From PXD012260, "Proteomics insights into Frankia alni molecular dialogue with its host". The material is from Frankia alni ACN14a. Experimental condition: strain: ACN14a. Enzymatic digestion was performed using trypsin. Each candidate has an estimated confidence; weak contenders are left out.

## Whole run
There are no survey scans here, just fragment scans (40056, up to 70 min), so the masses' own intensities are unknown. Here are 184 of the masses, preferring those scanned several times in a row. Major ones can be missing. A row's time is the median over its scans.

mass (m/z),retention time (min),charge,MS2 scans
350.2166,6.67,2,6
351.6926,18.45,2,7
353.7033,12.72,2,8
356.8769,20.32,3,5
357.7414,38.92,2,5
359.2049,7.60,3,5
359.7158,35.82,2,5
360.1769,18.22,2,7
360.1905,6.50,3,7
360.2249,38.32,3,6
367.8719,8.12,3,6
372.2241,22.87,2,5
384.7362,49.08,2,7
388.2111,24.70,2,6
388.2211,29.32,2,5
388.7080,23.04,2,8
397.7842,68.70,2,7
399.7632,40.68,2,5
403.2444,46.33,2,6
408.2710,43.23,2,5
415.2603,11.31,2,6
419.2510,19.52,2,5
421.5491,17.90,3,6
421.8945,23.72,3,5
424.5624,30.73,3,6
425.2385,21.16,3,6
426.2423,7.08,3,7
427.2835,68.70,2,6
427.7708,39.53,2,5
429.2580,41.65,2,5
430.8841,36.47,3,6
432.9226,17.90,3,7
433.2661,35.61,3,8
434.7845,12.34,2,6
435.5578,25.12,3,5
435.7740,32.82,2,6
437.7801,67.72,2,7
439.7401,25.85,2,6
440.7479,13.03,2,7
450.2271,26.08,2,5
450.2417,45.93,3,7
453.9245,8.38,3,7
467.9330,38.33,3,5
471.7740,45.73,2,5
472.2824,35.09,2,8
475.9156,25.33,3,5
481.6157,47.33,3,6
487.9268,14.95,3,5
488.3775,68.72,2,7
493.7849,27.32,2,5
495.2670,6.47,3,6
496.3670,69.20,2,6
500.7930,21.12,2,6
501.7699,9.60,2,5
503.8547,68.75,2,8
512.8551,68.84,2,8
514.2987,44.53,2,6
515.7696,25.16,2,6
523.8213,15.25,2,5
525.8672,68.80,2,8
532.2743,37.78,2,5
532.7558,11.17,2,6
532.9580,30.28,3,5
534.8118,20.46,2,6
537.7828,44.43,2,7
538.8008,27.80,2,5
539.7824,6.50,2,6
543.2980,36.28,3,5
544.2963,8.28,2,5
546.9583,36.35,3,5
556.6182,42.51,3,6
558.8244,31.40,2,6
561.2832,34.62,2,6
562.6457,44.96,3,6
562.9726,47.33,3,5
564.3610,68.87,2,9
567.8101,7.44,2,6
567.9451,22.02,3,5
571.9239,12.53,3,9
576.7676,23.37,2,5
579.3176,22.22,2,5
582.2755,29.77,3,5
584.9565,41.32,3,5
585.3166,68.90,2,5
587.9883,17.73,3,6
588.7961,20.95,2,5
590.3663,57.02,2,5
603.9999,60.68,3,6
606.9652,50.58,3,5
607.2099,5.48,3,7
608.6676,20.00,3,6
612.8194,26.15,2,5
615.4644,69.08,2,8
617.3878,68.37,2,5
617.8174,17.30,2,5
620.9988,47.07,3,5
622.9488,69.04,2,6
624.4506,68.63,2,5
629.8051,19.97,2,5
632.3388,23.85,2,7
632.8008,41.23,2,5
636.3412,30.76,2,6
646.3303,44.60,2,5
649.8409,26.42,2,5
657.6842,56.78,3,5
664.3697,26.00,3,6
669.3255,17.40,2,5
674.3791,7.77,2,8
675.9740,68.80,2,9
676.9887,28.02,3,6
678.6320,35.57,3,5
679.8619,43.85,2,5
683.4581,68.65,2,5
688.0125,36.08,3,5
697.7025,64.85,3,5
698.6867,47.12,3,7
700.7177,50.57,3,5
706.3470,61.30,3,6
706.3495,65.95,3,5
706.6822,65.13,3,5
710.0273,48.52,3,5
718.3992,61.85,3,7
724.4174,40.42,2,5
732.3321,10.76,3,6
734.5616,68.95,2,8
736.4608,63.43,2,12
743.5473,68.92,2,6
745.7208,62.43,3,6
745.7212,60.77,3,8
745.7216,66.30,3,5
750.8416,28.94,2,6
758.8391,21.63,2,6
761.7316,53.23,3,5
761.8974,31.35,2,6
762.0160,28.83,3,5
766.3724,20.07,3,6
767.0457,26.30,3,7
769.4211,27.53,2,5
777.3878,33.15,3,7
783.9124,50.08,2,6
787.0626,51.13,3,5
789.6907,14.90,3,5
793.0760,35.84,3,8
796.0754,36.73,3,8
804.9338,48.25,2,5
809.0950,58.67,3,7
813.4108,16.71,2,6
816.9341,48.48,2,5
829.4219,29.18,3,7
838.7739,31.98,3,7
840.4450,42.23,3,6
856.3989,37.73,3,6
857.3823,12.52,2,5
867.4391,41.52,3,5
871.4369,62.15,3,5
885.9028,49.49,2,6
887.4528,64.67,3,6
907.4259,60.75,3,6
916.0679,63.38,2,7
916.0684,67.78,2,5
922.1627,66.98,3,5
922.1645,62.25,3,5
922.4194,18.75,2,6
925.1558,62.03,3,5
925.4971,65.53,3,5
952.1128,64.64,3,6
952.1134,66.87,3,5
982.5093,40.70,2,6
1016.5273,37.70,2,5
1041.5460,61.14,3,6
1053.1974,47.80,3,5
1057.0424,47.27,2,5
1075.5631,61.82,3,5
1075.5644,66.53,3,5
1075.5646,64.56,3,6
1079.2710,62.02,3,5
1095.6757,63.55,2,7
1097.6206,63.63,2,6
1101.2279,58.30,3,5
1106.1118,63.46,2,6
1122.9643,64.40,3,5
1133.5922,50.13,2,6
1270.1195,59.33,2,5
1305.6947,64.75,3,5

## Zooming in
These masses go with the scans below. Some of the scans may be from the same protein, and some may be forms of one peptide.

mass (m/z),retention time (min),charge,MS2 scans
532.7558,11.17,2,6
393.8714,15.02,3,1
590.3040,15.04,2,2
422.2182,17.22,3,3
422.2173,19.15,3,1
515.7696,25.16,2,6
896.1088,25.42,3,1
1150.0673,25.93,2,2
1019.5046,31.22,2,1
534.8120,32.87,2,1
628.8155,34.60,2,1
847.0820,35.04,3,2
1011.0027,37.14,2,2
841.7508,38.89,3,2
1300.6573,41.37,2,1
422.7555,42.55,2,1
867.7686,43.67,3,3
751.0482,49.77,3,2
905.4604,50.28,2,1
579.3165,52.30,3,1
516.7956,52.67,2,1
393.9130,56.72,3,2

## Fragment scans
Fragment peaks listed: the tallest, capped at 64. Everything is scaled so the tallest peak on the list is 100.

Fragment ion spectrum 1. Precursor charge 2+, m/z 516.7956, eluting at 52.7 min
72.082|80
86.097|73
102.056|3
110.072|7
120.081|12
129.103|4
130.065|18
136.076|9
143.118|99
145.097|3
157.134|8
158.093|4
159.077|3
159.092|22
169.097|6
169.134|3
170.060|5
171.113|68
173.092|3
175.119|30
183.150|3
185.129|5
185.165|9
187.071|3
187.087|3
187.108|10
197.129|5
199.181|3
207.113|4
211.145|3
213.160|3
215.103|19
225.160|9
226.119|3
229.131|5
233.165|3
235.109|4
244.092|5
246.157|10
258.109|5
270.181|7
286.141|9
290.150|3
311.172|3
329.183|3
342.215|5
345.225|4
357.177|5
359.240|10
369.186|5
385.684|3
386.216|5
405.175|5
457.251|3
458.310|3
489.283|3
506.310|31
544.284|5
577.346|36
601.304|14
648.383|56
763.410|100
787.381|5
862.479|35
What each peak is: 175.119 -> y1 +R; 246.157 -> y2 +A; 359.240 -> y3 +L; 506.310 -> y4 +F; 577.346 -> y5 +A; 648.383 -> y6 +A; 763.410 -> y7 +D; 862.479 -> y8 +V; 171.113 -> b2 +GL; 270.181 -> b3 +V; 158.093 -> y1-NH3; 229.131 -> y2-NH3; 342.215 -> y3-NH3; 489.283 -> y4-NH3; 143.118 -> a2; 157.134 -> LA-CO internal; 159.077 -> DA-CO internal; 185.129 -> LA internal; 185.165 -> LV-CO internal; 187.071 -> DA internal; 187.108 -> VD-CO internal; 213.160 -> LV internal; 215.103 -> VD internal; 258.109 -> DAA internal; 286.141 -> VDA internal; 290.150 -> AAF internal; 357.177 -> VDAA internal; 405.175 -> DAAF internal; 72.082 -> Imm-V; 86.097 -> Imm-L/I; 120.081 -> Imm-F
Candidates:
- GLVDAAFLAR [0.99]

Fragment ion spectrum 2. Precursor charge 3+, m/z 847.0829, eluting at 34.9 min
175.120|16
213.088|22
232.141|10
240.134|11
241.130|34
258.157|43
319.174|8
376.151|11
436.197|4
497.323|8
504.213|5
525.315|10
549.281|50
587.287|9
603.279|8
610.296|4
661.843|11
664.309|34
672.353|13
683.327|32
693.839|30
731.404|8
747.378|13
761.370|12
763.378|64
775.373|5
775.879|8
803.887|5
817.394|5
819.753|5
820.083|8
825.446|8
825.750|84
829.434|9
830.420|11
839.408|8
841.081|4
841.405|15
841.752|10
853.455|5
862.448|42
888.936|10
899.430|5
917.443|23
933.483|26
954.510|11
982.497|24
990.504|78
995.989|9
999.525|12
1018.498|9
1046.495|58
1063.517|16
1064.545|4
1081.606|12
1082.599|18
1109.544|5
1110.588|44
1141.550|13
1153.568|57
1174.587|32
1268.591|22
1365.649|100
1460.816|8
What each peak is: 175.120 -> y1 +R; 436.197 -> y3 +C[+57.0215]T; 549.281 -> y4 +I; 664.309 -> y5 +D; 763.378 -> y6 +V; 862.448 -> y7 +V; 933.483 -> y8 +A; 990.504 -> y9 +G; 1153.568 -> y10 +Y; 1268.591 -> y11 +D; 1365.649 -> y12 +P; 683.327 -> y12^2+; 747.378 -> y13^2+ +K; 1141.550 -> y21^2+; 761.370 -> y21^3+; 258.157 -> b2 +TR; 525.315 -> b5 +PGI; 672.353 -> b6 +M[+15.9949]; 830.420 -> b8 +TG; 917.443 -> b9 +S; 1046.495 -> b10 +E; 1174.587 -> b11 +K; 693.839 -> b13^2+ +PD; 775.373 -> b14^2+ +Y; 803.887 -> b15^2+ +G; 839.408 -> b16^2+ +A; 888.936 -> b17^2+ +V; 995.989 -> b19^2+ +VD; 1109.544 -> y21-CH4SO^2+; 241.130 -> b2-NH3; 853.455 -> b9-CH4SO; 982.497 -> b10-CH4SO; 1110.588 -> b11-CH4SO; 497.323 -> a5; 1018.498 -> a10; 825.750 -> prec-CH4SO^3+; 841.081 -> prec-H2O^3+; 841.405 -> prec-NH3^3+; 213.088 -> PD internal; 376.151 -> PDY internal; 504.213 -> PDYGA internal; 603.279 -> PDYGAV internal; 775.879 -> b14^2+ 13C
Candidates:
- TRPGIM[+15.9949]TGSEKPDYGAVVDIC[+57.0215]TR [0.99]

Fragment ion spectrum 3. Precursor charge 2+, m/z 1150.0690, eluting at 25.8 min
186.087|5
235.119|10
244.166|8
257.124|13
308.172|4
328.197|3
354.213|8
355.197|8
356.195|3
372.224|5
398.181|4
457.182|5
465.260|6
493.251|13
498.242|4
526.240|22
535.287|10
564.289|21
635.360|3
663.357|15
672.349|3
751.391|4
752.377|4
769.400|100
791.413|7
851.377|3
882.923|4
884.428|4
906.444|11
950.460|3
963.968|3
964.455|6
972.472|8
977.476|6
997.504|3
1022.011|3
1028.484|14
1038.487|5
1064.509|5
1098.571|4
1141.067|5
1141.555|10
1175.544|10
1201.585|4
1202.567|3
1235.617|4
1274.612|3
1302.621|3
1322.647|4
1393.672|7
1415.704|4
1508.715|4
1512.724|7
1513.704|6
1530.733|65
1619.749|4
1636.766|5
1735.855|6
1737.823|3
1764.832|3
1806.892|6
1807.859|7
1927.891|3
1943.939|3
What each peak is: 244.166 -> y2 +PK; 372.224 -> y3 +Q; 535.287 -> y4 +Y; 672.349 -> y5 +H; 769.400 -> y6 +P; 884.428 -> y7 +D; 997.504 -> y8 +L; 1098.571 -> y9 +T; 1235.617 -> y10 +H; 1322.647 -> y11 +S; 1393.672 -> y12 +A; 1508.715 -> y13 +D; 1636.766 -> y14 +Q; 1735.855 -> y15 +V; 1806.892 -> y16 +A; 1943.939 -> y17 +H; 972.472 -> y17^2+; 1022.011 -> y18^2+ +V; 186.087 -> b2 +GQ; 257.124 -> b3 +A; 356.195 -> b4 +V; 493.251 -> b5 +H; 564.289 -> b6 +A; 663.357 -> b7 +V; 791.413 -> b8 +Q; 906.444 -> b9 +D; 977.476 -> b10 +A; 1064.509 -> b11 +S; 1201.585 -> b12 +H; 1302.621 -> b13 +T; 1415.704 -> b14 +L; 1530.733 -> b15 +D; 1764.832 -> b17 +PH; 882.923 -> b17^2+; 1927.891 -> b18 +Y; 964.455 -> b18^2+; 1028.484 -> b19^2+ +Q; 354.213 -> y3-H2O; 355.197 -> y3-NH3; 752.377 -> y6-NH3; 1619.749 -> y14-NH3; 963.968 -> y17-NH3^2+; 1512.724 -> b15-H2O; 1513.704 -> b15-NH3; 328.197 -> a4; 465.260 -> a5; 635.360 -> a7; 1141.067 -> prec-H2O^2+; 1141.555 -> prec-NH3^2+; 235.119 -> PH internal; 308.172 -> AVH internal; 398.181 -> PHY internal; 526.240 -> PHYQ internal
Candidates:
- GQAVHAVQDASHTLDPHYQPK [0.99]

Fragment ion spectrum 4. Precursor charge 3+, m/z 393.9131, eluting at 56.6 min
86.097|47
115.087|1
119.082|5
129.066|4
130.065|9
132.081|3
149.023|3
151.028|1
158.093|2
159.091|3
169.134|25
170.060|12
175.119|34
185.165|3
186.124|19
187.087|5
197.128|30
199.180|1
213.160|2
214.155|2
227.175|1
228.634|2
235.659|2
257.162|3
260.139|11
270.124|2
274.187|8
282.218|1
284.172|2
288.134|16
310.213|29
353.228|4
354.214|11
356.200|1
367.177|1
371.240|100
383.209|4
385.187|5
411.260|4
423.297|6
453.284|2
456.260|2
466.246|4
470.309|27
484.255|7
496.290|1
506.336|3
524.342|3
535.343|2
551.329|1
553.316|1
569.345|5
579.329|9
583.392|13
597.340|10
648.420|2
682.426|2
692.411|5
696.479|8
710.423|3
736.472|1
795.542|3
What each peak is: 175.119 -> y1 +R; 274.187 -> y2 +V; 371.240 -> y3 +P; 186.124 -> y3^2+; 470.309 -> y4 +V; 235.659 -> y4^2+; 583.392 -> y5 +I; 696.479 -> y6 +L; 795.542 -> y7 +V; 288.134 -> b2 +TW; 385.187 -> b3 +P; 484.255 -> b4 +V; 597.340 -> b5 +L; 710.423 -> b6 +I; 158.093 -> y1-NH3; 257.162 -> y2-NH3; 353.228 -> y3-H2O; 354.214 -> y3-NH3; 453.284 -> y4-NH3; 270.124 -> b2-H2O; 367.177 -> b3-H2O; 466.246 -> b4-H2O; 579.329 -> b5-H2O; 692.411 -> b6-H2O; 260.139 -> a2; 456.260 -> a4; 569.345 -> a5; 682.426 -> a6; 169.134 -> PV-CO internal; 185.165 -> VL-CO internal; 197.128 -> PV internal; 199.180 -> LI-CO internal; 213.160 -> VL internal; 227.175 -> LI internal; 310.213 -> PVL internal; 383.209 -> WPV internal; 423.297 -> PVLI internal; 496.290 -> WPVL internal; 86.097 -> Imm-L/I; 159.091 -> Imm-W
Candidates:
- TWPVLIVPVR [0.99]

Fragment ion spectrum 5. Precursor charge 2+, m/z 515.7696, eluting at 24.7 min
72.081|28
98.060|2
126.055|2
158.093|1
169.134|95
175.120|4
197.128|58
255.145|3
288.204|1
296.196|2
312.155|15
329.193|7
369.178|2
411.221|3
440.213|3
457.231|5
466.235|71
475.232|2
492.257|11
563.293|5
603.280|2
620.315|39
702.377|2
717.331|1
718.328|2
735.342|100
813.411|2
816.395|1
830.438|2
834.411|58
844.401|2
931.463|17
What each peak is: 175.120 -> y1 +R; 329.193 -> y3 +GP; 492.257 -> y4 +Y; 563.293 -> y5 +A; 620.315 -> y6 +G; 735.342 -> y7 +D; 834.411 -> y8 +V; 931.463 -> y9 +P; 466.235 -> y9^2+; 197.128 -> b2 +VP; 296.196 -> b3 +V; 411.221 -> b4 +D; 158.093 -> y1-NH3; 255.145 -> y2-NH3; 475.232 -> y4-NH3; 717.331 -> y7-H2O; 816.395 -> y8-H2O; 457.231 -> y9-H2O^2+; 169.134 -> a2; 312.155 -> PVD internal; 369.178 -> PVDG internal; 440.213 -> PVDGA internal; 603.280 -> PVDGAY internal; 72.081 -> Imm-V
Candidates:
- VPVDGAYGPR [0.99]

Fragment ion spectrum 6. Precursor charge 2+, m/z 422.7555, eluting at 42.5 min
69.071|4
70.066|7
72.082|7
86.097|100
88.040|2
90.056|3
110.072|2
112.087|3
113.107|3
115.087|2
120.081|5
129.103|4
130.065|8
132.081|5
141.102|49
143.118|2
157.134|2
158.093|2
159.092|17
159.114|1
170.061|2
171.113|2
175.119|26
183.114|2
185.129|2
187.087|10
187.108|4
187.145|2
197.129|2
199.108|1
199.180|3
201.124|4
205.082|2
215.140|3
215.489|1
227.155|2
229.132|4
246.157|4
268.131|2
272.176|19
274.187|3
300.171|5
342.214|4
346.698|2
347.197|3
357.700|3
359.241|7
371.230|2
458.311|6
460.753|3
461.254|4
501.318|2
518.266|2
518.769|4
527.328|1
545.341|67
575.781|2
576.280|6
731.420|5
What each peak is: 175.119 -> y1 +R; 246.157 -> y2 +A; 359.241 -> y3 +I; 458.311 -> y4 +V; 545.341 -> y5 +S; 731.420 -> y6 +W; 300.171 -> b2 +IW; 158.093 -> y1-NH3; 229.132 -> y2-NH3; 342.214 -> y3-NH3; 527.328 -> y5-H2O; 357.700 -> y6-NH3^2+; 272.176 -> a2; 157.134 -> IA-CO internal; 159.114 -> SV-CO internal; 185.129 -> IA internal; 187.108 -> SV internal; 371.230 -> SVIA internal; 72.082 -> Imm-V; 86.097 -> Imm-L/I; 112.087 -> Imm-R-NH3; 159.092 -> Imm-W
Candidates:
- IWSVIAR [0.99]

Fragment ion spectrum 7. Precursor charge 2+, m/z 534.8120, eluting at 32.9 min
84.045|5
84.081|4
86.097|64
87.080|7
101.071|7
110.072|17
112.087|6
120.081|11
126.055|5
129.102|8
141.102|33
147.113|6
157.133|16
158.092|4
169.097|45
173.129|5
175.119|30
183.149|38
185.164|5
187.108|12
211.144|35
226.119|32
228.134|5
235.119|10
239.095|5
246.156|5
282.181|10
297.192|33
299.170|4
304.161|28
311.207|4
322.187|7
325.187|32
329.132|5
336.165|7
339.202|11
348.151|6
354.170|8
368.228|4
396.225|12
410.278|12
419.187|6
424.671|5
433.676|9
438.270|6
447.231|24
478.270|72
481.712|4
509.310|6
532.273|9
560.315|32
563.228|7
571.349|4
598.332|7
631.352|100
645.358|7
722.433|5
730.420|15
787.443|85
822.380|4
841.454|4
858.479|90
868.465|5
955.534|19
What each peak is: 175.119 -> y1 +R; 246.156 -> y2 +A; 447.231 -> y4 +SN; 560.315 -> y5 +L; 631.352 -> y6 +A; 730.420 -> y7 +V; 787.443 -> y8 +G; 858.479 -> y9 +A; 955.534 -> y10 +P; 478.270 -> y10^2+; 211.144 -> b2 +LP; 282.181 -> b3 +A; 339.202 -> b4 +G; 438.270 -> b5 +V; 509.310 -> b6 +A; 158.092 -> y1-NH3; 841.454 -> y9-NH3; 183.149 -> a2; 311.207 -> a4; 410.278 -> a5; 141.102 -> PA-CO internal; 169.097 -> PA internal; 226.119 -> PAG internal; 228.134 -> AGV internal; 299.170 -> AGVA internal; 325.187 -> PAGV internal; 396.225 -> PAGVA internal; 86.097 -> Imm-L/I; 112.087 -> Imm-R-NH3
Candidates:
- LPAGVALSNAR [0.99]
Probable second peptide in the scan: AIHPHDVGQLLDER/3 at m/z 533.95, with 304.161 -> y2; 322.187 -> b3; 419.187 -> y3; 532.273 -> y4; 645.358 -> y5

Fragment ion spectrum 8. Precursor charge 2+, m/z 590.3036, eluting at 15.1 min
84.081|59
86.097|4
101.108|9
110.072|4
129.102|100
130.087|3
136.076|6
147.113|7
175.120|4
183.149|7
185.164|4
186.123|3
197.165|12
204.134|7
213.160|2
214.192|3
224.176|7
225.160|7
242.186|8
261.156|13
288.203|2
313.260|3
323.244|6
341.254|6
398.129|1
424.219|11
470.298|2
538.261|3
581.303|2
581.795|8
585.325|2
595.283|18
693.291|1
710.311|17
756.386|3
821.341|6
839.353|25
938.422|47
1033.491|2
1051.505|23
What each peak is: 147.113 -> y1 +K; 204.134 -> y2 +G; 261.156 -> y3 +G; 424.219 -> y4 +Y; 538.261 -> y5 +N; 595.283 -> y6 +G; 710.311 -> y7 +D; 839.353 -> y8 +E; 938.422 -> y9 +V; 1051.505 -> y10 +L; 242.186 -> b2 +KL; 341.254 -> b3 +V; 470.298 -> b4 +E; 585.325 -> b5 +D; 756.386 -> b7 +GN; 1033.491 -> b10 +YGG; 129.102 -> y1-H2O; 130.087 -> y1-NH3; 186.123 -> y2-H2O; 821.341 -> y8-H2O; 224.176 -> b2-H2O; 225.160 -> b2-NH3; 323.244 -> b3-H2O; 101.108 -> a1; 214.192 -> a2; 313.260 -> a3; 581.303 -> prec-H2O^2+; 581.795 -> prec-NH3^2+; 185.164 -> LV-CO internal; 213.160 -> LV internal; 84.081 -> Imm-K-NH3; 86.097 -> Imm-L/I; 136.076 -> Imm-Y
Candidates:
- KLVEDGNYGGK [0.99]

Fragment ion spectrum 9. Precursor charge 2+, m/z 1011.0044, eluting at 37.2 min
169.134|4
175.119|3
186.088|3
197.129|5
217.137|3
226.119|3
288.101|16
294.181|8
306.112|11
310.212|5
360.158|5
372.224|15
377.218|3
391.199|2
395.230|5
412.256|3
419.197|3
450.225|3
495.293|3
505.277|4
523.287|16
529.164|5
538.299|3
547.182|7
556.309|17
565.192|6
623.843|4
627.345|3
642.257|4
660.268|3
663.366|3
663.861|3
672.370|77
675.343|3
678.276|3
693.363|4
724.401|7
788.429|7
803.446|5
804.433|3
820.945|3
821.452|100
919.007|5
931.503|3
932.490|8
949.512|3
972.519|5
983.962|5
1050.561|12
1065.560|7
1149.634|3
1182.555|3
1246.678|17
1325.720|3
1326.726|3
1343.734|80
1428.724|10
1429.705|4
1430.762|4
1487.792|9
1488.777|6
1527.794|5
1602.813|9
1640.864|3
What each peak is: 372.224 -> y3 +PQK; 556.309 -> y5 +PS; 627.345 -> y6 +A; 724.401 -> y7 +P; 821.452 -> y8 +P; 949.512 -> y9 +Q; 1050.561 -> y10 +T; 1149.634 -> y11 +V; 1246.678 -> y12 +P; 623.843 -> y12^2+; 1343.734 -> y13 +P; 672.370 -> y13^2+; 1430.762 -> y14 +S; 1487.792 -> y15 +G; 1602.813 -> y16 +D; 306.112 -> b3 +SSM; 419.197 -> b4 +I; 678.276 -> b7 +DGS; 538.299 -> y5-H2O; 803.446 -> y8-H2O; 804.433 -> y8-NH3; 931.503 -> y9-H2O; 932.490 -> y9-NH3; 1325.720 -> y13-H2O; 663.366 -> y13-H2O^2+; 663.861 -> y13-NH3^2+; 288.101 -> b3-H2O; 660.268 -> b7-H2O; 1182.555 -> b12-H2O; 391.199 -> a4; 169.134 -> PV-CO internal; 197.129 -> PV internal; 226.119 -> QP internal; 294.181 -> PPV internal; 360.158 -> MID internal; 395.230 -> PPVT internal; 523.287 -> PPVTQ internal; 1326.726 -> y13-H2O 13C
Candidates:
- SSMIDGSPPVTQPPAPSPQK [0.99]

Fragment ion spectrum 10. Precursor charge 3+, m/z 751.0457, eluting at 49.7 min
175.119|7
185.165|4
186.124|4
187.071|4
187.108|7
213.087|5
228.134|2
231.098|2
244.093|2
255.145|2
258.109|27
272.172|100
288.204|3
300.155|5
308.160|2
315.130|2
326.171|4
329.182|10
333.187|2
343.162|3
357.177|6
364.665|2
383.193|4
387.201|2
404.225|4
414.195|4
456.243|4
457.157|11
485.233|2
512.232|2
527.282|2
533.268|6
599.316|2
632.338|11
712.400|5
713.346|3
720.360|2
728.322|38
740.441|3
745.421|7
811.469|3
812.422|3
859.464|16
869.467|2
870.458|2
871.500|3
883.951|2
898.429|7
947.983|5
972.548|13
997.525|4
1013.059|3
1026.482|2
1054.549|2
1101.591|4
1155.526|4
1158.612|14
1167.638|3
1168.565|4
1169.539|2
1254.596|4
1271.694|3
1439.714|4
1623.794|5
What each peak is: 175.119 -> y1 +R; 272.172 -> y2 +P; 387.201 -> y3 +D; 728.322 -> y6 +PED; 364.665 -> y6^2+; 898.429 -> y8 +GI; 1026.482 -> y9 +Q; 1155.526 -> y10 +E; 1254.596 -> y11 +V; 1439.714 -> y13 +GK; 720.360 -> y13^2+; 883.951 -> y16^2+ +DLV; 947.983 -> y18^2+ +GA; 258.109 -> b3 +AAD; 357.177 -> b4 +V; 414.195 -> b5 +G; 485.233 -> b6 +A; 713.346 -> b8 +DL; 812.422 -> b9 +V; 997.525 -> b11 +GK; 255.145 -> y2-NH3; 329.182 -> a4; 186.124 -> GK internal; 187.071 -> AD internal; 213.087 -> DP internal; 228.134 -> VGA internal; 244.093 -> GAD internal; 300.155 -> ADL internal; 315.130 -> EQG internal; 343.162 -> ADVG internal; 457.157 -> PEDD internal
Candidates:
- AADVGADLVGKVEQGIPEDDPR [0.99]
Probable second peptide in the scan: ETLGELNIVEAGTR/2 at m/z 751.40, with 231.098 -> b2; 333.187 -> y3; 404.225 -> y4; 533.268 -> y5; 632.338 -> y6; 745.421 -> y7; 859.464 -> y8; 870.458 -> b8; 972.548 -> y9; 1101.591 -> y10; 1158.612 -> y11; 1271.694 -> y12

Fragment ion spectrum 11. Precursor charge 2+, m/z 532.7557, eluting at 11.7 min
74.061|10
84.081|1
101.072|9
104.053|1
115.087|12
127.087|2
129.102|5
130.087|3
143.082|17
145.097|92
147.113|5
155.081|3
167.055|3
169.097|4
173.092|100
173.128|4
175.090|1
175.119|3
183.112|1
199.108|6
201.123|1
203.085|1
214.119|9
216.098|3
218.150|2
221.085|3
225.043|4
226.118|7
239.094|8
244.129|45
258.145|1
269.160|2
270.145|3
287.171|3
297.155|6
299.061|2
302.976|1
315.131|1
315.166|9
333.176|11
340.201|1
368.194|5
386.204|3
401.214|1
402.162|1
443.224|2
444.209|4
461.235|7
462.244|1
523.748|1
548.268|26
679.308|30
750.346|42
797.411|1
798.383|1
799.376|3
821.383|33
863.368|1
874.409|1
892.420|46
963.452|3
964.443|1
What each peak is: 147.113 -> y1 +K; 333.176 -> y3 +GE; 461.235 -> y4 +Q; 548.268 -> y5 +S; 679.308 -> y6 +M; 750.346 -> y7 +A; 821.383 -> y8 +A; 892.420 -> y9 +A; 963.452 -> y10 +A; 173.092 -> b2 +TA; 244.129 -> b3 +A; 315.166 -> b4 +A; 386.204 -> b5 +A; 129.102 -> y1-H2O; 130.087 -> y1-NH3; 258.145 -> y2-H2O; 443.224 -> y4-H2O; 444.209 -> y4-NH3; 874.409 -> y9-H2O; 155.081 -> b2-H2O; 226.118 -> b3-H2O; 297.155 -> b4-H2O; 368.194 -> b5-H2O; 74.061 -> a1; 145.097 -> a2; 287.171 -> a4; 523.748 -> prec-H2O^2+; 115.087 -> AA-CO internal; 143.082 -> AA internal; 175.090 -> AM-CO internal; 203.085 -> AM internal; 214.119 -> AAA internal; 216.098 -> SQ internal; 315.131 -> QGE internal; 402.162 -> SQGE internal; 84.081 -> Imm-K-NH3; 101.072 -> Imm-Q; 104.053 -> Imm-M
Candidates:
- TAAAAMSQGEK [0.99]

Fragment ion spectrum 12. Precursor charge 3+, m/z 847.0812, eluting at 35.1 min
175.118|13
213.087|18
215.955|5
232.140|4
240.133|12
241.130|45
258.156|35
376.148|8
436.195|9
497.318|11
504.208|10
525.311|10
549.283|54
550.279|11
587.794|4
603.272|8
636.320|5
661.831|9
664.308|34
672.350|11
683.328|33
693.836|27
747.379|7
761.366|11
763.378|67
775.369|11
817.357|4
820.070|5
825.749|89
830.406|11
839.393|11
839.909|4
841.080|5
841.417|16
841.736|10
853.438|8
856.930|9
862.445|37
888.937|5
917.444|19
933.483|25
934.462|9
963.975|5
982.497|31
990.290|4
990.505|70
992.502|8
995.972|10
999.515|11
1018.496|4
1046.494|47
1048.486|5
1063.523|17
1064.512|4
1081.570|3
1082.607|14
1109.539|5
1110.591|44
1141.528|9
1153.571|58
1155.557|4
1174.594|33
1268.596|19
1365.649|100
The same precursor as scan 2 and at about the same time. The peaks in common include that scan's y9, y10, y11, y12, y12^2+, y13^2+, y21^2+ and y21^3+.
What each peak is: 175.118 -> y1 +R; 436.195 -> y3 +C[+57.0215]T; 549.283 -> y4 +I; 664.308 -> y5 +D; 763.378 -> y6 +V; 862.445 -> y7 +V; 933.483 -> y8 +A; 990.505 -> y9 +G; 1153.571 -> y10 +Y; 1268.596 -> y11 +D; 1365.649 -> y12 +P; 683.328 -> y12^2+; 747.379 -> y13^2+ +K; 934.462 -> y17^2+; 1064.512 -> y19^2+ +IM[+15.9949]; 1141.528 -> y21^2+ +PG; 761.366 -> y21^3+; 258.156 -> b2 +TR; 525.311 -> b5 +PGI; 672.350 -> b6 +M[+15.9949]; 830.406 -> b8 +TG; 917.444 -> b9 +S; 1046.494 -> b10 +E; 1174.594 -> b11 +K; 587.794 -> b11^2+; 636.320 -> b12^2+ +P; 693.836 -> b13^2+ +D; 775.369 -> b14^2+ +Y; 839.393 -> b16^2+ +GA; 888.937 -> b17^2+ +V; 995.972 -> b19^2+ +VD; 1109.539 -> y21-CH4SO^2+; 241.130 -> b2-NH3; 982.497 -> b10-CH4SO; 1110.591 -> b11-CH4SO; 497.318 -> a5; 1018.496 -> a10; 825.749 -> prec-CH4SO^3+; 841.080 -> prec-H2O^3+; 841.417 -> prec-NH3^3+; 213.087 -> PD internal; 376.148 -> PDY internal; 504.208 -> PDYGA internal
Candidates:
- TRPGIM[+15.9949]TGSEKPDYGAVVDIC[+57.0215]TR [0.99]

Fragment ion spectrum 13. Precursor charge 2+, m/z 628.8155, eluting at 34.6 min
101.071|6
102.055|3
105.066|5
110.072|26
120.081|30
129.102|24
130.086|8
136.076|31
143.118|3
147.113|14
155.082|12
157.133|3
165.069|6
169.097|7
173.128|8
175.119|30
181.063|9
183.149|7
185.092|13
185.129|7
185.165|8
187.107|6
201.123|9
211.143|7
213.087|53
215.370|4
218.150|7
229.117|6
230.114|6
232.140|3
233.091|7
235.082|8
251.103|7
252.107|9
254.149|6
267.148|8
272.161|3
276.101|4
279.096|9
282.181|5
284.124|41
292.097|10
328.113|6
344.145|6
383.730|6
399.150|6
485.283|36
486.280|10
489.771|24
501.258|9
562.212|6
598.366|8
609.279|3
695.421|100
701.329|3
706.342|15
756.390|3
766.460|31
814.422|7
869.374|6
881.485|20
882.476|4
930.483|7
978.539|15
What each peak is: 175.119 -> y1 +R; 485.283 -> y5; 598.366 -> y6 +L; 695.421 -> y7 +P; 766.460 -> y8 +A; 383.730 -> y8^2+; 881.485 -> y9 +D; 978.539 -> y10 +P; 489.771 -> y10^2+; 279.096 -> b2 +YD; 562.212 -> b5 +PDA; 251.103 -> a2; 282.181 -> APL internal; 284.124 -> PDA internal; 328.113 -> DPD internal; 399.150 -> DPDA internal; 136.076 -> Imm-Y
Candidates:
- YDPDAPLPAAAR [0.99]

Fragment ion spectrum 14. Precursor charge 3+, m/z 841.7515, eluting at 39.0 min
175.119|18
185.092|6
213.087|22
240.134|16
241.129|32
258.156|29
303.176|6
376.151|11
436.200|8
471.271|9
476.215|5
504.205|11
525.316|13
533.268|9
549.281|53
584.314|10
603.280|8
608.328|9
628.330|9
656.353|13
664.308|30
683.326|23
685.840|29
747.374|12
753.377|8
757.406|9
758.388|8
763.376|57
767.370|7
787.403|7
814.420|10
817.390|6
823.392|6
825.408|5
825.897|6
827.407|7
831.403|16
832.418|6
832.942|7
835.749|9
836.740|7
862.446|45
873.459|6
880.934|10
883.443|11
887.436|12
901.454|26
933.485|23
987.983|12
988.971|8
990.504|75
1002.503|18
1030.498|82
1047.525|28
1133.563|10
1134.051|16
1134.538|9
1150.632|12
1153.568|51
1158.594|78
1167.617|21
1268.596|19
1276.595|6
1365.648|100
Against scan 12, the neutral mass is about 15.99 Da lighter. Recurring here: that scan's y7, y8, y9, y10, y11, y12, y12^2+ and y13^2+. Moved by the same mass: that scan's b6 to 656.353, b8 to 814.420, b9 to 901.454, b10 to 1030.498, b11 to 1158.594.
What each peak is: 175.119 -> y1 +R; 436.200 -> y3 +C[+57.0215]T; 549.281 -> y4 +I; 664.308 -> y5 +D; 763.376 -> y6 +V; 862.446 -> y7 +V; 933.485 -> y8 +A; 990.504 -> y9 +G; 1153.568 -> y10 +Y; 1268.596 -> y11 +D; 1365.648 -> y12 +P; 683.326 -> y12^2+; 747.374 -> y13^2+ +K; 258.156 -> b2 +TR; 525.316 -> b5 +PGI; 656.353 -> b6 +M; 757.406 -> b7 +T; 814.420 -> b8 +G; 901.454 -> b9 +S; 1030.498 -> b10 +E; 1158.594 -> b11 +K; 628.330 -> b12^2+ +P; 685.840 -> b13^2+ +D; 767.370 -> b14^2+ +Y; 831.403 -> b16^2+ +GA; 880.934 -> b17^2+ +V; 987.983 -> b19^2+ +VD; 241.129 -> b2-NH3; 883.443 -> b9-H2O; 873.459 -> a9; 1002.503 -> a10; 835.749 -> prec-H2O^3+; 185.092 -> PD-CO internal; 213.087 -> PD internal; 376.151 -> PDY internal; 603.280 -> PDYGAV internal
Candidates:
- TRPGIMTGSEKPDYGAVVDIC[+57.0215]TR [0.99]

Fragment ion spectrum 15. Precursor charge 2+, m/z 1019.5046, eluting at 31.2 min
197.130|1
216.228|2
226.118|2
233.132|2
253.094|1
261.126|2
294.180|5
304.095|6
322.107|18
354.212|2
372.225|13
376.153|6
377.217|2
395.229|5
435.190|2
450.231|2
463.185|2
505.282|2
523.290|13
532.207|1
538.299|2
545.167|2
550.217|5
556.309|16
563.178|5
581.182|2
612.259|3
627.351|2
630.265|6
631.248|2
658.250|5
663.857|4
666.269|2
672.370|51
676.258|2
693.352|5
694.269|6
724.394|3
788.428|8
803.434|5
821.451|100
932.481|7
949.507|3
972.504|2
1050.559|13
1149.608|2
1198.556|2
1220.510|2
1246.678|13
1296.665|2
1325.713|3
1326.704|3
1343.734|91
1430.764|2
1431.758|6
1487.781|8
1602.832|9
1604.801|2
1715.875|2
What each peak is: 372.225 -> y3 +PQK; 556.309 -> y5 +PS; 627.351 -> y6 +A; 724.394 -> y7 +P; 821.451 -> y8 +P; 949.507 -> y9 +Q; 1050.559 -> y10 +T; 1246.678 -> y12 +PV; 1343.734 -> y13 +P; 672.370 -> y13^2+; 1430.764 -> y14 +S; 1487.781 -> y15 +G; 322.107 -> b3 +SSM[+15.9949]; 435.190 -> b4 +I; 550.217 -> b5 +D; 694.269 -> b7 +GS; 354.212 -> y3-H2O; 538.299 -> y5-H2O; 803.434 -> y8-H2O; 932.481 -> y9-NH3; 1325.713 -> y13-H2O; 1326.704 -> y13-NH3; 663.857 -> y13-NH3^2+; 304.095 -> b3-H2O; 532.207 -> b5-H2O; 676.258 -> b7-H2O; 197.130 -> PV internal; 226.118 -> QP internal; 233.132 -> M[+15.9949]I-CO internal; 261.126 -> M[+15.9949]I internal; 294.180 -> PPV internal; 376.153 -> M[+15.9949]ID internal; 395.229 -> PPVT internal; 450.231 -> PPAPS internal; 463.185 -> SM[+15.9949]ID internal; 523.290 -> PPVTQ internal; 1431.758 -> y14 13C
Candidates:
- SSM[+15.9949]IDGSPPVTQPPAPSPQK selected as M+1 [0.99]

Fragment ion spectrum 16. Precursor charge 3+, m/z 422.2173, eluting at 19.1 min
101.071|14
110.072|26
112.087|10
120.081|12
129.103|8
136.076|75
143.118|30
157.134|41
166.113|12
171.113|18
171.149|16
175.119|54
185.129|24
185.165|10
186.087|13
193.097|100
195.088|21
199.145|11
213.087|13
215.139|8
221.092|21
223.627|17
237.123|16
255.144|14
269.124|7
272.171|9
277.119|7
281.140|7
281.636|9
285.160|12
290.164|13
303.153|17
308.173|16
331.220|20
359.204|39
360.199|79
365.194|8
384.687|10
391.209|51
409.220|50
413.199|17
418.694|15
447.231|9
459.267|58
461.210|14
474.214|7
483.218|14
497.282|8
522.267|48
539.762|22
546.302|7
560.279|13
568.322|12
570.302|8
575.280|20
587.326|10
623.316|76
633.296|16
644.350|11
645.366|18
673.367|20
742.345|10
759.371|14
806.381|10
What each peak is: 175.119 -> y1 +R; 360.199 -> y3 +GQ; 459.267 -> y4 +V; 587.326 -> y5 +Q; 644.350 -> y6 +G; 759.371 -> y7 +D; 195.088 -> b2 +HG; 308.173 -> b3 +L; 409.220 -> b4 +T; 806.381 -> b8; 570.302 -> y5-NH3; 742.345 -> y7-NH3; 290.164 -> b3-H2O; 391.209 -> b4-H2O; 101.071 -> Imm-Q; 110.072 -> Imm-H; 112.087 -> Imm-R-NH3
Candidates:
- HGLTPDGQVGQR [0.99]

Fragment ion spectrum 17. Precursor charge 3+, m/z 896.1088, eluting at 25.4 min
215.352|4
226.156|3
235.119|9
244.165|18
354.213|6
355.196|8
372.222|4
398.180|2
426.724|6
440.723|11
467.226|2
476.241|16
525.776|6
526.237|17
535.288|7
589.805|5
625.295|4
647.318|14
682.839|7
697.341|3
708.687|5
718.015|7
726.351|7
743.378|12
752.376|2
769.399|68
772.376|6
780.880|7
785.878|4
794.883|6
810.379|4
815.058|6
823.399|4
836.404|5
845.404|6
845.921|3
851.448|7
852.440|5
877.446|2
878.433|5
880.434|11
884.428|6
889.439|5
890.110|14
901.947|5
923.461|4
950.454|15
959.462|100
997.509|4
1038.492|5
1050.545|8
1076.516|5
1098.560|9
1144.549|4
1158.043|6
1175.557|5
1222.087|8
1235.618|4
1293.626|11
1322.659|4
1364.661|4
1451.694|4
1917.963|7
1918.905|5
Relative to scan 3, the neutral mass is about 387.18 Da heavier. Recurring here: that scan's y3, y4, y6, y7, y8, y9, y10 and y11. Moved by the same mass: that scan's b4 to 743.378 (b8 here), b5 to 880.434 (b9 here), b7 to 1050.545 (b11 here), b9 to 1293.626 (b13 here), b10 to 1364.661 (b14 here).
What each peak is: 244.165 -> y2 +PK; 372.222 -> y3 +Q; 535.288 -> y4 +Y; 769.399 -> y6 +PH; 884.428 -> y7 +D; 997.509 -> y8 +L; 1098.560 -> y9 +T; 1235.618 -> y10 +H; 1322.659 -> y11 +S; 697.341 -> y12^2+ +A; 743.378 -> b8; 880.434 -> b9 +H; 440.723 -> b9^2+; 476.241 -> b10^2+ +A; 1050.545 -> b11 +V; 525.776 -> b11^2+; 589.805 -> b12^2+ +Q; 1293.626 -> b13 +D; 647.318 -> b13^2+; 1364.661 -> b14 +A; 682.839 -> b14^2+; 1451.694 -> b15 +S; 726.351 -> b15^2+; 794.883 -> b16^2+ +H; 845.404 -> b17^2+ +T; 901.947 -> b18^2+ +L; 959.462 -> b19^2+ +D; 1076.516 -> b21^2+ +PH; 1158.043 -> b22^2+ +Y; 1222.087 -> b23^2+ +Q; 226.156 -> y2-H2O; 354.213 -> y3-H2O; 355.196 -> y3-NH3; 752.376 -> y6-NH3; 810.379 -> y14-NH3^2+; 785.878 -> b16-H2O^2+; 836.404 -> b17-H2O^2+; 950.454 -> b19-H2O^2+; 852.440 -> a9; 890.110 -> prec-H2O^3+; 235.119 -> PH internal; 398.180 -> PHY internal; 467.226 -> HTLD internal; 526.237 -> PHYQ internal
Candidates:
- SGSRGQAVHAVQDASHTLDPHYQPK [0.99]

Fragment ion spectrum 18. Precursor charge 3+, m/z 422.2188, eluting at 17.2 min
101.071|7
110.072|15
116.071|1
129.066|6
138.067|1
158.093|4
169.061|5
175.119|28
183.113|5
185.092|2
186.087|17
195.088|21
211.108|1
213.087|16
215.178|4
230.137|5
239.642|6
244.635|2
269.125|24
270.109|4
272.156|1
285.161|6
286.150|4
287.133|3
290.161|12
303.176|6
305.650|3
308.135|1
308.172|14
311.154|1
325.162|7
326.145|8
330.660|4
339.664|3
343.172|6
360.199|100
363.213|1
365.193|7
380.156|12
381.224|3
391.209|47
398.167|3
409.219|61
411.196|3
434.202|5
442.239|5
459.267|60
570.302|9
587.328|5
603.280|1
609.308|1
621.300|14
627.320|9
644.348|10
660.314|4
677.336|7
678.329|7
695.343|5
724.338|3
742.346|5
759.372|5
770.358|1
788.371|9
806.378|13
Same precursor as scan 16, but 2 min earlier. Recurring here: that scan's b4, b8, y1, y3, y4, y5, y6 and y7.
What each peak is: 175.119 -> y1 +R; 303.176 -> y2 +Q; 360.199 -> y3 +G; 459.267 -> y4 +V; 230.137 -> y4^2+; 587.328 -> y5 +Q; 644.348 -> y6 +G; 759.372 -> y7 +D; 195.088 -> b2 +HG; 308.172 -> b3 +L; 409.219 -> b4 +T; 621.300 -> b6 +PD; 311.154 -> b6^2+; 339.664 -> b7^2+ +G; 806.378 -> b8 +Q; 158.093 -> y1-NH3; 286.150 -> y2-NH3; 343.172 -> y3-NH3; 442.239 -> y4-NH3; 570.302 -> y5-NH3; 627.320 -> y6-NH3; 742.346 -> y7-NH3; 290.161 -> b3-H2O; 391.209 -> b4-H2O; 244.635 -> b5-H2O^2+; 660.314 -> b7-H2O; 330.660 -> b7-H2O^2+; 788.371 -> b8-H2O; 381.224 -> a4; 185.092 -> PD-CO internal; 186.087 -> GQ internal; 213.087 -> PD internal; 270.109 -> PDG internal; 398.167 -> PDGQ internal; 101.071 -> Imm-Q; 110.072 -> Imm-H
Candidates:
- HGLTPDGQVGQR [0.99]

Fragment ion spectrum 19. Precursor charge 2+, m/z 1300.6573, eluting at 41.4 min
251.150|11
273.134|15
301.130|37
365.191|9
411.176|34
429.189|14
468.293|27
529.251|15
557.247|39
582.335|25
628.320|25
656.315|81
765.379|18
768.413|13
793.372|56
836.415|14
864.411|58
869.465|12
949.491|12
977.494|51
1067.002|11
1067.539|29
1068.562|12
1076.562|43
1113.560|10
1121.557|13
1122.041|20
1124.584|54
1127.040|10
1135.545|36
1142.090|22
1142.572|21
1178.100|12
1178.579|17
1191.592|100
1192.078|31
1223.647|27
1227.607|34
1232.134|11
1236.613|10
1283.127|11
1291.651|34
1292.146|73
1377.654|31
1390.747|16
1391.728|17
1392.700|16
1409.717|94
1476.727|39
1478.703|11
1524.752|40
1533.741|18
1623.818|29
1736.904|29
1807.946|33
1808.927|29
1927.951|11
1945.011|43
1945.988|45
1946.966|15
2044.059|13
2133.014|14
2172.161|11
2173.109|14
What each peak is: 468.293 -> y4; 582.335 -> y5 +N; 768.413 -> y6 +W; 869.465 -> y7 +T; 1124.584 -> y10 +GPT; 1223.647 -> y11 +V; 1409.717 -> y13 +GE; 1524.752 -> y14 +D; 1623.818 -> y15 +V; 1736.904 -> y16 +L; 1807.946 -> y17 +A; 1945.011 -> y18 +H; 2044.059 -> y19 +V; 1232.134 -> y23^2+; 301.130 -> b2 +HY; 429.189 -> b3 +Q; 557.247 -> b5 +GA; 656.315 -> b6 +V; 793.372 -> b7 +H; 864.411 -> b8 +A; 977.494 -> b9 +L; 1076.562 -> b10 +V; 1191.592 -> b11 +D; 1377.654 -> b13 +GE; 1476.727 -> b14 +V; 1533.741 -> b15 +G; 2133.014 -> b20; 1067.002 -> b20^2+; 1135.545 -> b21^2+ +H; 1192.078 -> b22^2+ +L; 1227.607 -> b23^2+ +A; 1392.700 -> y13-NH3; 1927.951 -> y18-NH3; 1142.090 -> y22-NH3^2+; 411.176 -> b3-H2O; 1127.040 -> b21-NH3^2+; 273.134 -> a2; 529.251 -> a5; 628.320 -> a6; 765.379 -> a7; 836.415 -> a8; 1291.651 -> prec-H2O^2+; 1292.146 -> prec-NH3^2+; 251.150 -> HL internal; 365.191 -> NHL internal
Candidates:
- HYQGAVHALVDGEVGPTTWNHLAK [0.99]

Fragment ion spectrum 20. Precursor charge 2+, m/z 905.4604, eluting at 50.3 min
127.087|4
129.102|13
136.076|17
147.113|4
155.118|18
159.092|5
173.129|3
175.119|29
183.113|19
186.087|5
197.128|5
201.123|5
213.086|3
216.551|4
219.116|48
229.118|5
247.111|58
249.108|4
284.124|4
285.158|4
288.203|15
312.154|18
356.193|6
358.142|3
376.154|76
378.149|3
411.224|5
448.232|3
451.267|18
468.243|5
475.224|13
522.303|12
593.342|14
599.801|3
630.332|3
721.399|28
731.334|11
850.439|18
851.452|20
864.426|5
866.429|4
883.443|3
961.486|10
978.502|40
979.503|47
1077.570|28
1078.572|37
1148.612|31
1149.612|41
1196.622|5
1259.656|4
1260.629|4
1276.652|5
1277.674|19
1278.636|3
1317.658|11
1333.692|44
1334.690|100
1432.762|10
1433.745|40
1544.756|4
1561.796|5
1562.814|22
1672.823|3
What each peak is: 175.119 -> y1 +R; 288.203 -> y2 +L; 451.267 -> y3 +Y; 522.303 -> y4 +A; 593.342 -> y5 +A; 721.399 -> y7 +GA; 850.439 -> y8 +E; 978.502 -> y9 +Q; 1077.570 -> y10 +V; 1148.612 -> y11 +A; 1276.652 -> y12 +Q; 1333.692 -> y13 +G; 1432.762 -> y14 +V; 1561.796 -> y15 +E; 247.111 -> b2 +M[+15.9949]V; 376.154 -> b3 +E; 475.224 -> b4 +V; 731.334 -> b7 +GQA; 1544.756 -> y15-NH3; 183.113 -> b2-CH4SO; 312.154 -> b3-CH4SO; 358.142 -> b3-H2O; 411.224 -> b4-CH4SO; 468.243 -> b5-CH4SO; 219.116 -> a2; 186.087 -> GQ internal; 201.123 -> VE-CO internal; 229.118 -> VE internal; 285.158 -> VGQ internal; 356.193 -> VGQA internal; 136.076 -> Imm-Y; 979.503 -> y9 13C; 1078.572 -> y10 13C; 1149.612 -> y11 13C; 1334.690 -> y13 13C
Candidates:
- M[+15.9949]VEVGQAVQEGAAAYLR selected as M+2 [0.99]

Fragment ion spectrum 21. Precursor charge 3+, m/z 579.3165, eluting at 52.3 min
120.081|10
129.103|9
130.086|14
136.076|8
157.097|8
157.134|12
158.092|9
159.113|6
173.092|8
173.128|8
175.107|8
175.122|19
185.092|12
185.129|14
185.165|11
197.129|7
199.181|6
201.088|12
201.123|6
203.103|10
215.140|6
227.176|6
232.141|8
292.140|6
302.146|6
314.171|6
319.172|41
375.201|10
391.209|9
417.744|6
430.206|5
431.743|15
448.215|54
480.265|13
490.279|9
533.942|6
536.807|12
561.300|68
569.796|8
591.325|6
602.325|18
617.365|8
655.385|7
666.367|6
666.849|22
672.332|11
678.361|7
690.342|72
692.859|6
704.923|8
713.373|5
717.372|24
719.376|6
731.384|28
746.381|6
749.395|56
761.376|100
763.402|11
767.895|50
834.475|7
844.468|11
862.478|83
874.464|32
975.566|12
What each peak is: 175.122 -> y1 +R; 232.141 -> y2 +G; 319.172 -> y3 +S; 448.215 -> y4 +E; 561.300 -> y5 +L; 690.342 -> y6 +E; 761.376 -> y7 +A; 874.464 -> y8 +L; 292.140 -> b3 +GPH; 391.209 -> b4 +V; 490.279 -> b5 +V; 591.325 -> b6 +T; 678.361 -> b7 +S; 749.395 -> b8 +A; 375.201 -> b8^2+; 862.478 -> b9 +L; 431.743 -> b9^2+; 975.566 -> b10 +L; 158.092 -> y1-NH3; 302.146 -> y3-NH3; 430.206 -> y4-H2O; 672.332 -> y6-H2O; 731.384 -> b8-H2O; 844.468 -> b9-H2O; 157.134 -> AL-CO internal; 173.092 -> AE-CO internal; 173.128 -> VT-CO internal; 185.129 -> AL internal; 199.181 -> LL-CO internal; 201.088 -> AE internal; 201.123 -> VT internal; 227.176 -> LL internal; 314.171 -> LAE internal
Candidates:
- GPHVVTSALLAELESGR [0.99]

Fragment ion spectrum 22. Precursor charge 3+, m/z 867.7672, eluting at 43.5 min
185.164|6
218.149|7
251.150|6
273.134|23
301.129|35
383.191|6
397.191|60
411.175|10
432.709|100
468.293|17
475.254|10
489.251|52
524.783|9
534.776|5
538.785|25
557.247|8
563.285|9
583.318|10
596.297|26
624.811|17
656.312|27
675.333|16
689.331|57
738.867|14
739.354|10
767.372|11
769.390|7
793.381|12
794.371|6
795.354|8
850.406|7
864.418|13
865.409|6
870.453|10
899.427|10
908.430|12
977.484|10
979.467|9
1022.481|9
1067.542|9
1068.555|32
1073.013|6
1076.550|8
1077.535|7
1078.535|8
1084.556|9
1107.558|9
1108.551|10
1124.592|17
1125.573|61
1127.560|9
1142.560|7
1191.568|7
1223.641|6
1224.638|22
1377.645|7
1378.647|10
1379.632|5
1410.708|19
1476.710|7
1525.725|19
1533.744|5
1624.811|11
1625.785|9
Relative to scan 19, the neutral mass is about 0.98 Da heavier. Recurring here: scan 19's b8, b9, b10, b11, b13, b14, b15 and y4. Shifted by that mass: that scan's y5 to 583.318, y6 to 769.390, y7 to 870.453, y10 to 1125.573, y11 to 1224.638.
What each peak is: 218.149 -> y2 +AK; 468.293 -> y4 +HL; 583.318 -> y5 +N[+0.9840]; 769.390 -> y6 +W; 870.453 -> y7 +T; 1068.555 -> y9 +PT; 534.776 -> y9^2+; 1125.573 -> y10 +G; 563.285 -> y10^2+; 1224.638 -> y11 +V; 1410.708 -> y13 +GE; 1525.725 -> y14 +D; 1624.811 -> y15 +V; 301.129 -> b2 +HY; 557.247 -> b5 +QGA; 656.312 -> b6 +V; 793.381 -> b7 +H; 397.191 -> b7^2+; 864.418 -> b8 +A; 432.709 -> b8^2+; 977.484 -> b9 +L; 489.251 -> b9^2+; 1076.550 -> b10 +V; 538.785 -> b10^2+; 1191.568 -> b11 +D; 596.297 -> b11^2+; 624.811 -> b12^2+ +G; 1377.645 -> b13 +E; 689.331 -> b13^2+; 1476.710 -> b14 +V; 738.867 -> b14^2+; 1533.744 -> b15 +G; 767.372 -> b15^2+; 1107.558 -> y10-H2O; 1108.551 -> y10-NH3; 1078.535 -> y21-NH3^2+; 1142.560 -> y22-NH3^2+; 411.175 -> b3-H2O; 908.430 -> b18-NH3^2+; 273.134 -> a2; 251.150 -> HL internal; 383.191 -> EVGP internal; 1378.647 -> b13 13C
Candidates:
- HYQGAVHALVDGEVGPTTWN[+0.9840]HLAK [0.99]

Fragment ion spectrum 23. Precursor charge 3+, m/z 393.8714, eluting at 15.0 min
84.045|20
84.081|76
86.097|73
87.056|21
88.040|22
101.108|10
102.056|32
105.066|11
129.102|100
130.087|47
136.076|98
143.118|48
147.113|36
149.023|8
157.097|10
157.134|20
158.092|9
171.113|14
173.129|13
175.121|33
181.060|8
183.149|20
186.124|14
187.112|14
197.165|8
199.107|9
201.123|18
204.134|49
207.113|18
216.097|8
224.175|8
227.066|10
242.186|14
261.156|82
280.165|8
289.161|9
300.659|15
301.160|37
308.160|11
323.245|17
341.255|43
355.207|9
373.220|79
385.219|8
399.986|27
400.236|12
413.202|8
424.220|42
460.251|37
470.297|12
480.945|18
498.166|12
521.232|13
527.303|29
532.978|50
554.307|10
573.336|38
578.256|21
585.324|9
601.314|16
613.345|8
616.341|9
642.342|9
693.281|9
Same neutral mass as scan 8, at another charge and at about the same time. Recurring here: scan 8's b2, b3, b4, b5, y1, y2, y3 and y4.
What each peak is: 147.113 -> y1 +K; 204.134 -> y2 +G; 261.156 -> y3 +G; 424.220 -> y4 +Y; 242.186 -> b2 +KL; 341.255 -> b3 +V; 470.297 -> b4 +E; 585.324 -> b5 +D; 642.342 -> b6 +G; 129.102 -> y1-H2O; 130.087 -> y1-NH3; 186.124 -> y2-H2O; 521.232 -> y5-NH3; 578.256 -> y6-NH3; 693.281 -> y7-NH3; 224.175 -> b2-H2O; 323.245 -> b3-H2O; 101.108 -> a1; 84.045 -> Imm-E-H2O; 84.081 -> Imm-K-NH3; 86.097 -> Imm-L/I; 87.056 -> Imm-N; 88.040 -> Imm-D; 102.056 -> Imm-E; 136.076 -> Imm-Y
Candidates:
- KLVEDGNYGGK [0.99]

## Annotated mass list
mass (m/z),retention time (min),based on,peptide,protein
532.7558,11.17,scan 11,TAAAAMSQGEK,hppA
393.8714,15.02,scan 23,KLVEDGNYGGK,hppA
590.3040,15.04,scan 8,KLVEDGNYGGK,hppA
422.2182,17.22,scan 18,HGLTPDGQVGQR,N-acetylmuramoyl-L-alanine amidase (Cell wall hydrolase) (Autolysin) (Q0RM14)
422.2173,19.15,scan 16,HGLTPDGQVGQR,N-acetylmuramoyl-L-alanine amidase (Cell wall hydrolase) (Autolysin) (Q0RM14)
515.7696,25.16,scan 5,VPVDGAYGPR,N-acetylmuramoyl-L-alanine amidase (Cell wall hydrolase) (Autolysin) (Q0RM14)
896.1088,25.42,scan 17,SGSRGQAVHAVQDASHTLDPHYQPK,N-acetylmuramoyl-L-alanine amidase (Cell wall hydrolase) (Autolysin) (Q0RM14)
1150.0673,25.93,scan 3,GQAVHAVQDASHTLDPHYQPK,N-acetylmuramoyl-L-alanine amidase (Cell wall hydrolase) (Autolysin) (Q0RM14)
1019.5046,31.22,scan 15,SSM[+15.9949]IDGSPPVTQPPAPSPQK selected as M+1,hppA
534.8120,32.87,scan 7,LPAGVALSNAR,D-isomer specific 2-hydroxyacid dehydrogenase (Q0RPA4)
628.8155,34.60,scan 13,YDPDAPLPAAAR,D-isomer specific 2-hydroxyacid dehydrogenase (Q0RPA4)
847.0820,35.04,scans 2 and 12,TRPGIM[+15.9949]TGSEKPDYGAVVDIC[+57.0215]TR,hppA
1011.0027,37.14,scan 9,SSMIDGSPPVTQPPAPSPQK,hppA
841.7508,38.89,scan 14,TRPGIMTGSEKPDYGAVVDIC[+57.0215]TR,hppA
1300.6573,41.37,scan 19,HYQGAVHALVDGEVGPTTWNHLAK,N-acetylmuramoyl-L-alanine amidase (Cell wall hydrolase) (Autolysin) (Q0RM14)
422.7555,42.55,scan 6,IWSVIAR,D-isomer specific 2-hydroxyacid dehydrogenase (Q0RPA4)
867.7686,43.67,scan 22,HYQGAVHALVDGEVGPTTWN[+0.9840]HLAK,N-acetylmuramoyl-L-alanine amidase (Cell wall hydrolase) (Autolysin) (Q0RM14)
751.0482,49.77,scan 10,AADVGADLVGKVEQGIPEDDPR,hppA
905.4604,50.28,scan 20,M[+15.9949]VEVGQAVQEGAAAYLR selected as M+2,hppA
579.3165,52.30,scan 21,GPHVVTSALLAELESGR,D-isomer specific 2-hydroxyacid dehydrogenase (Q0RPA4)
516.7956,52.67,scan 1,GLVDAAFLAR,D-isomer specific 2-hydroxyacid dehydrogenase (Q0RPA4)
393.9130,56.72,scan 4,TWPVLIVPVR,N-acetylmuramoyl-L-alanine amidase (Cell wall hydrolase) (Autolysin) (Q0RM14)

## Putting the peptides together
- Scans 1, 6, 7, 13 and 21: 5 peptides of D-isomer specific 2-hydroxyacid dehydrogenase (FRAAL1979, Q0RPA4). These scans cover residues 29-40, 82-92, 201-210, 223-239 and 281-287 of its 303 residues.
- Scans 2, 8, 9, 10, 11, 12, 14, 15, 20 and 23: 6 peptides of K(+)-insensitive pyrophosphate-energized proton pump (hppA, Q0RBI5). These scans cover residues 29-45, 105-115, 179-200, 560-582, 641-651 and 731-750 of its 753 residues.
- Scans 3, 4, 5, 16, 17, 18, 19 and 22: 6 peptides of N-acetylmuramoyl-L-alanine amidase (Cell wall hydrolase) (Autolysin) (FRAAL2794, Q0RM14). These scans cover residues 12-21, 33-79 and 96-119 of its 124 residues.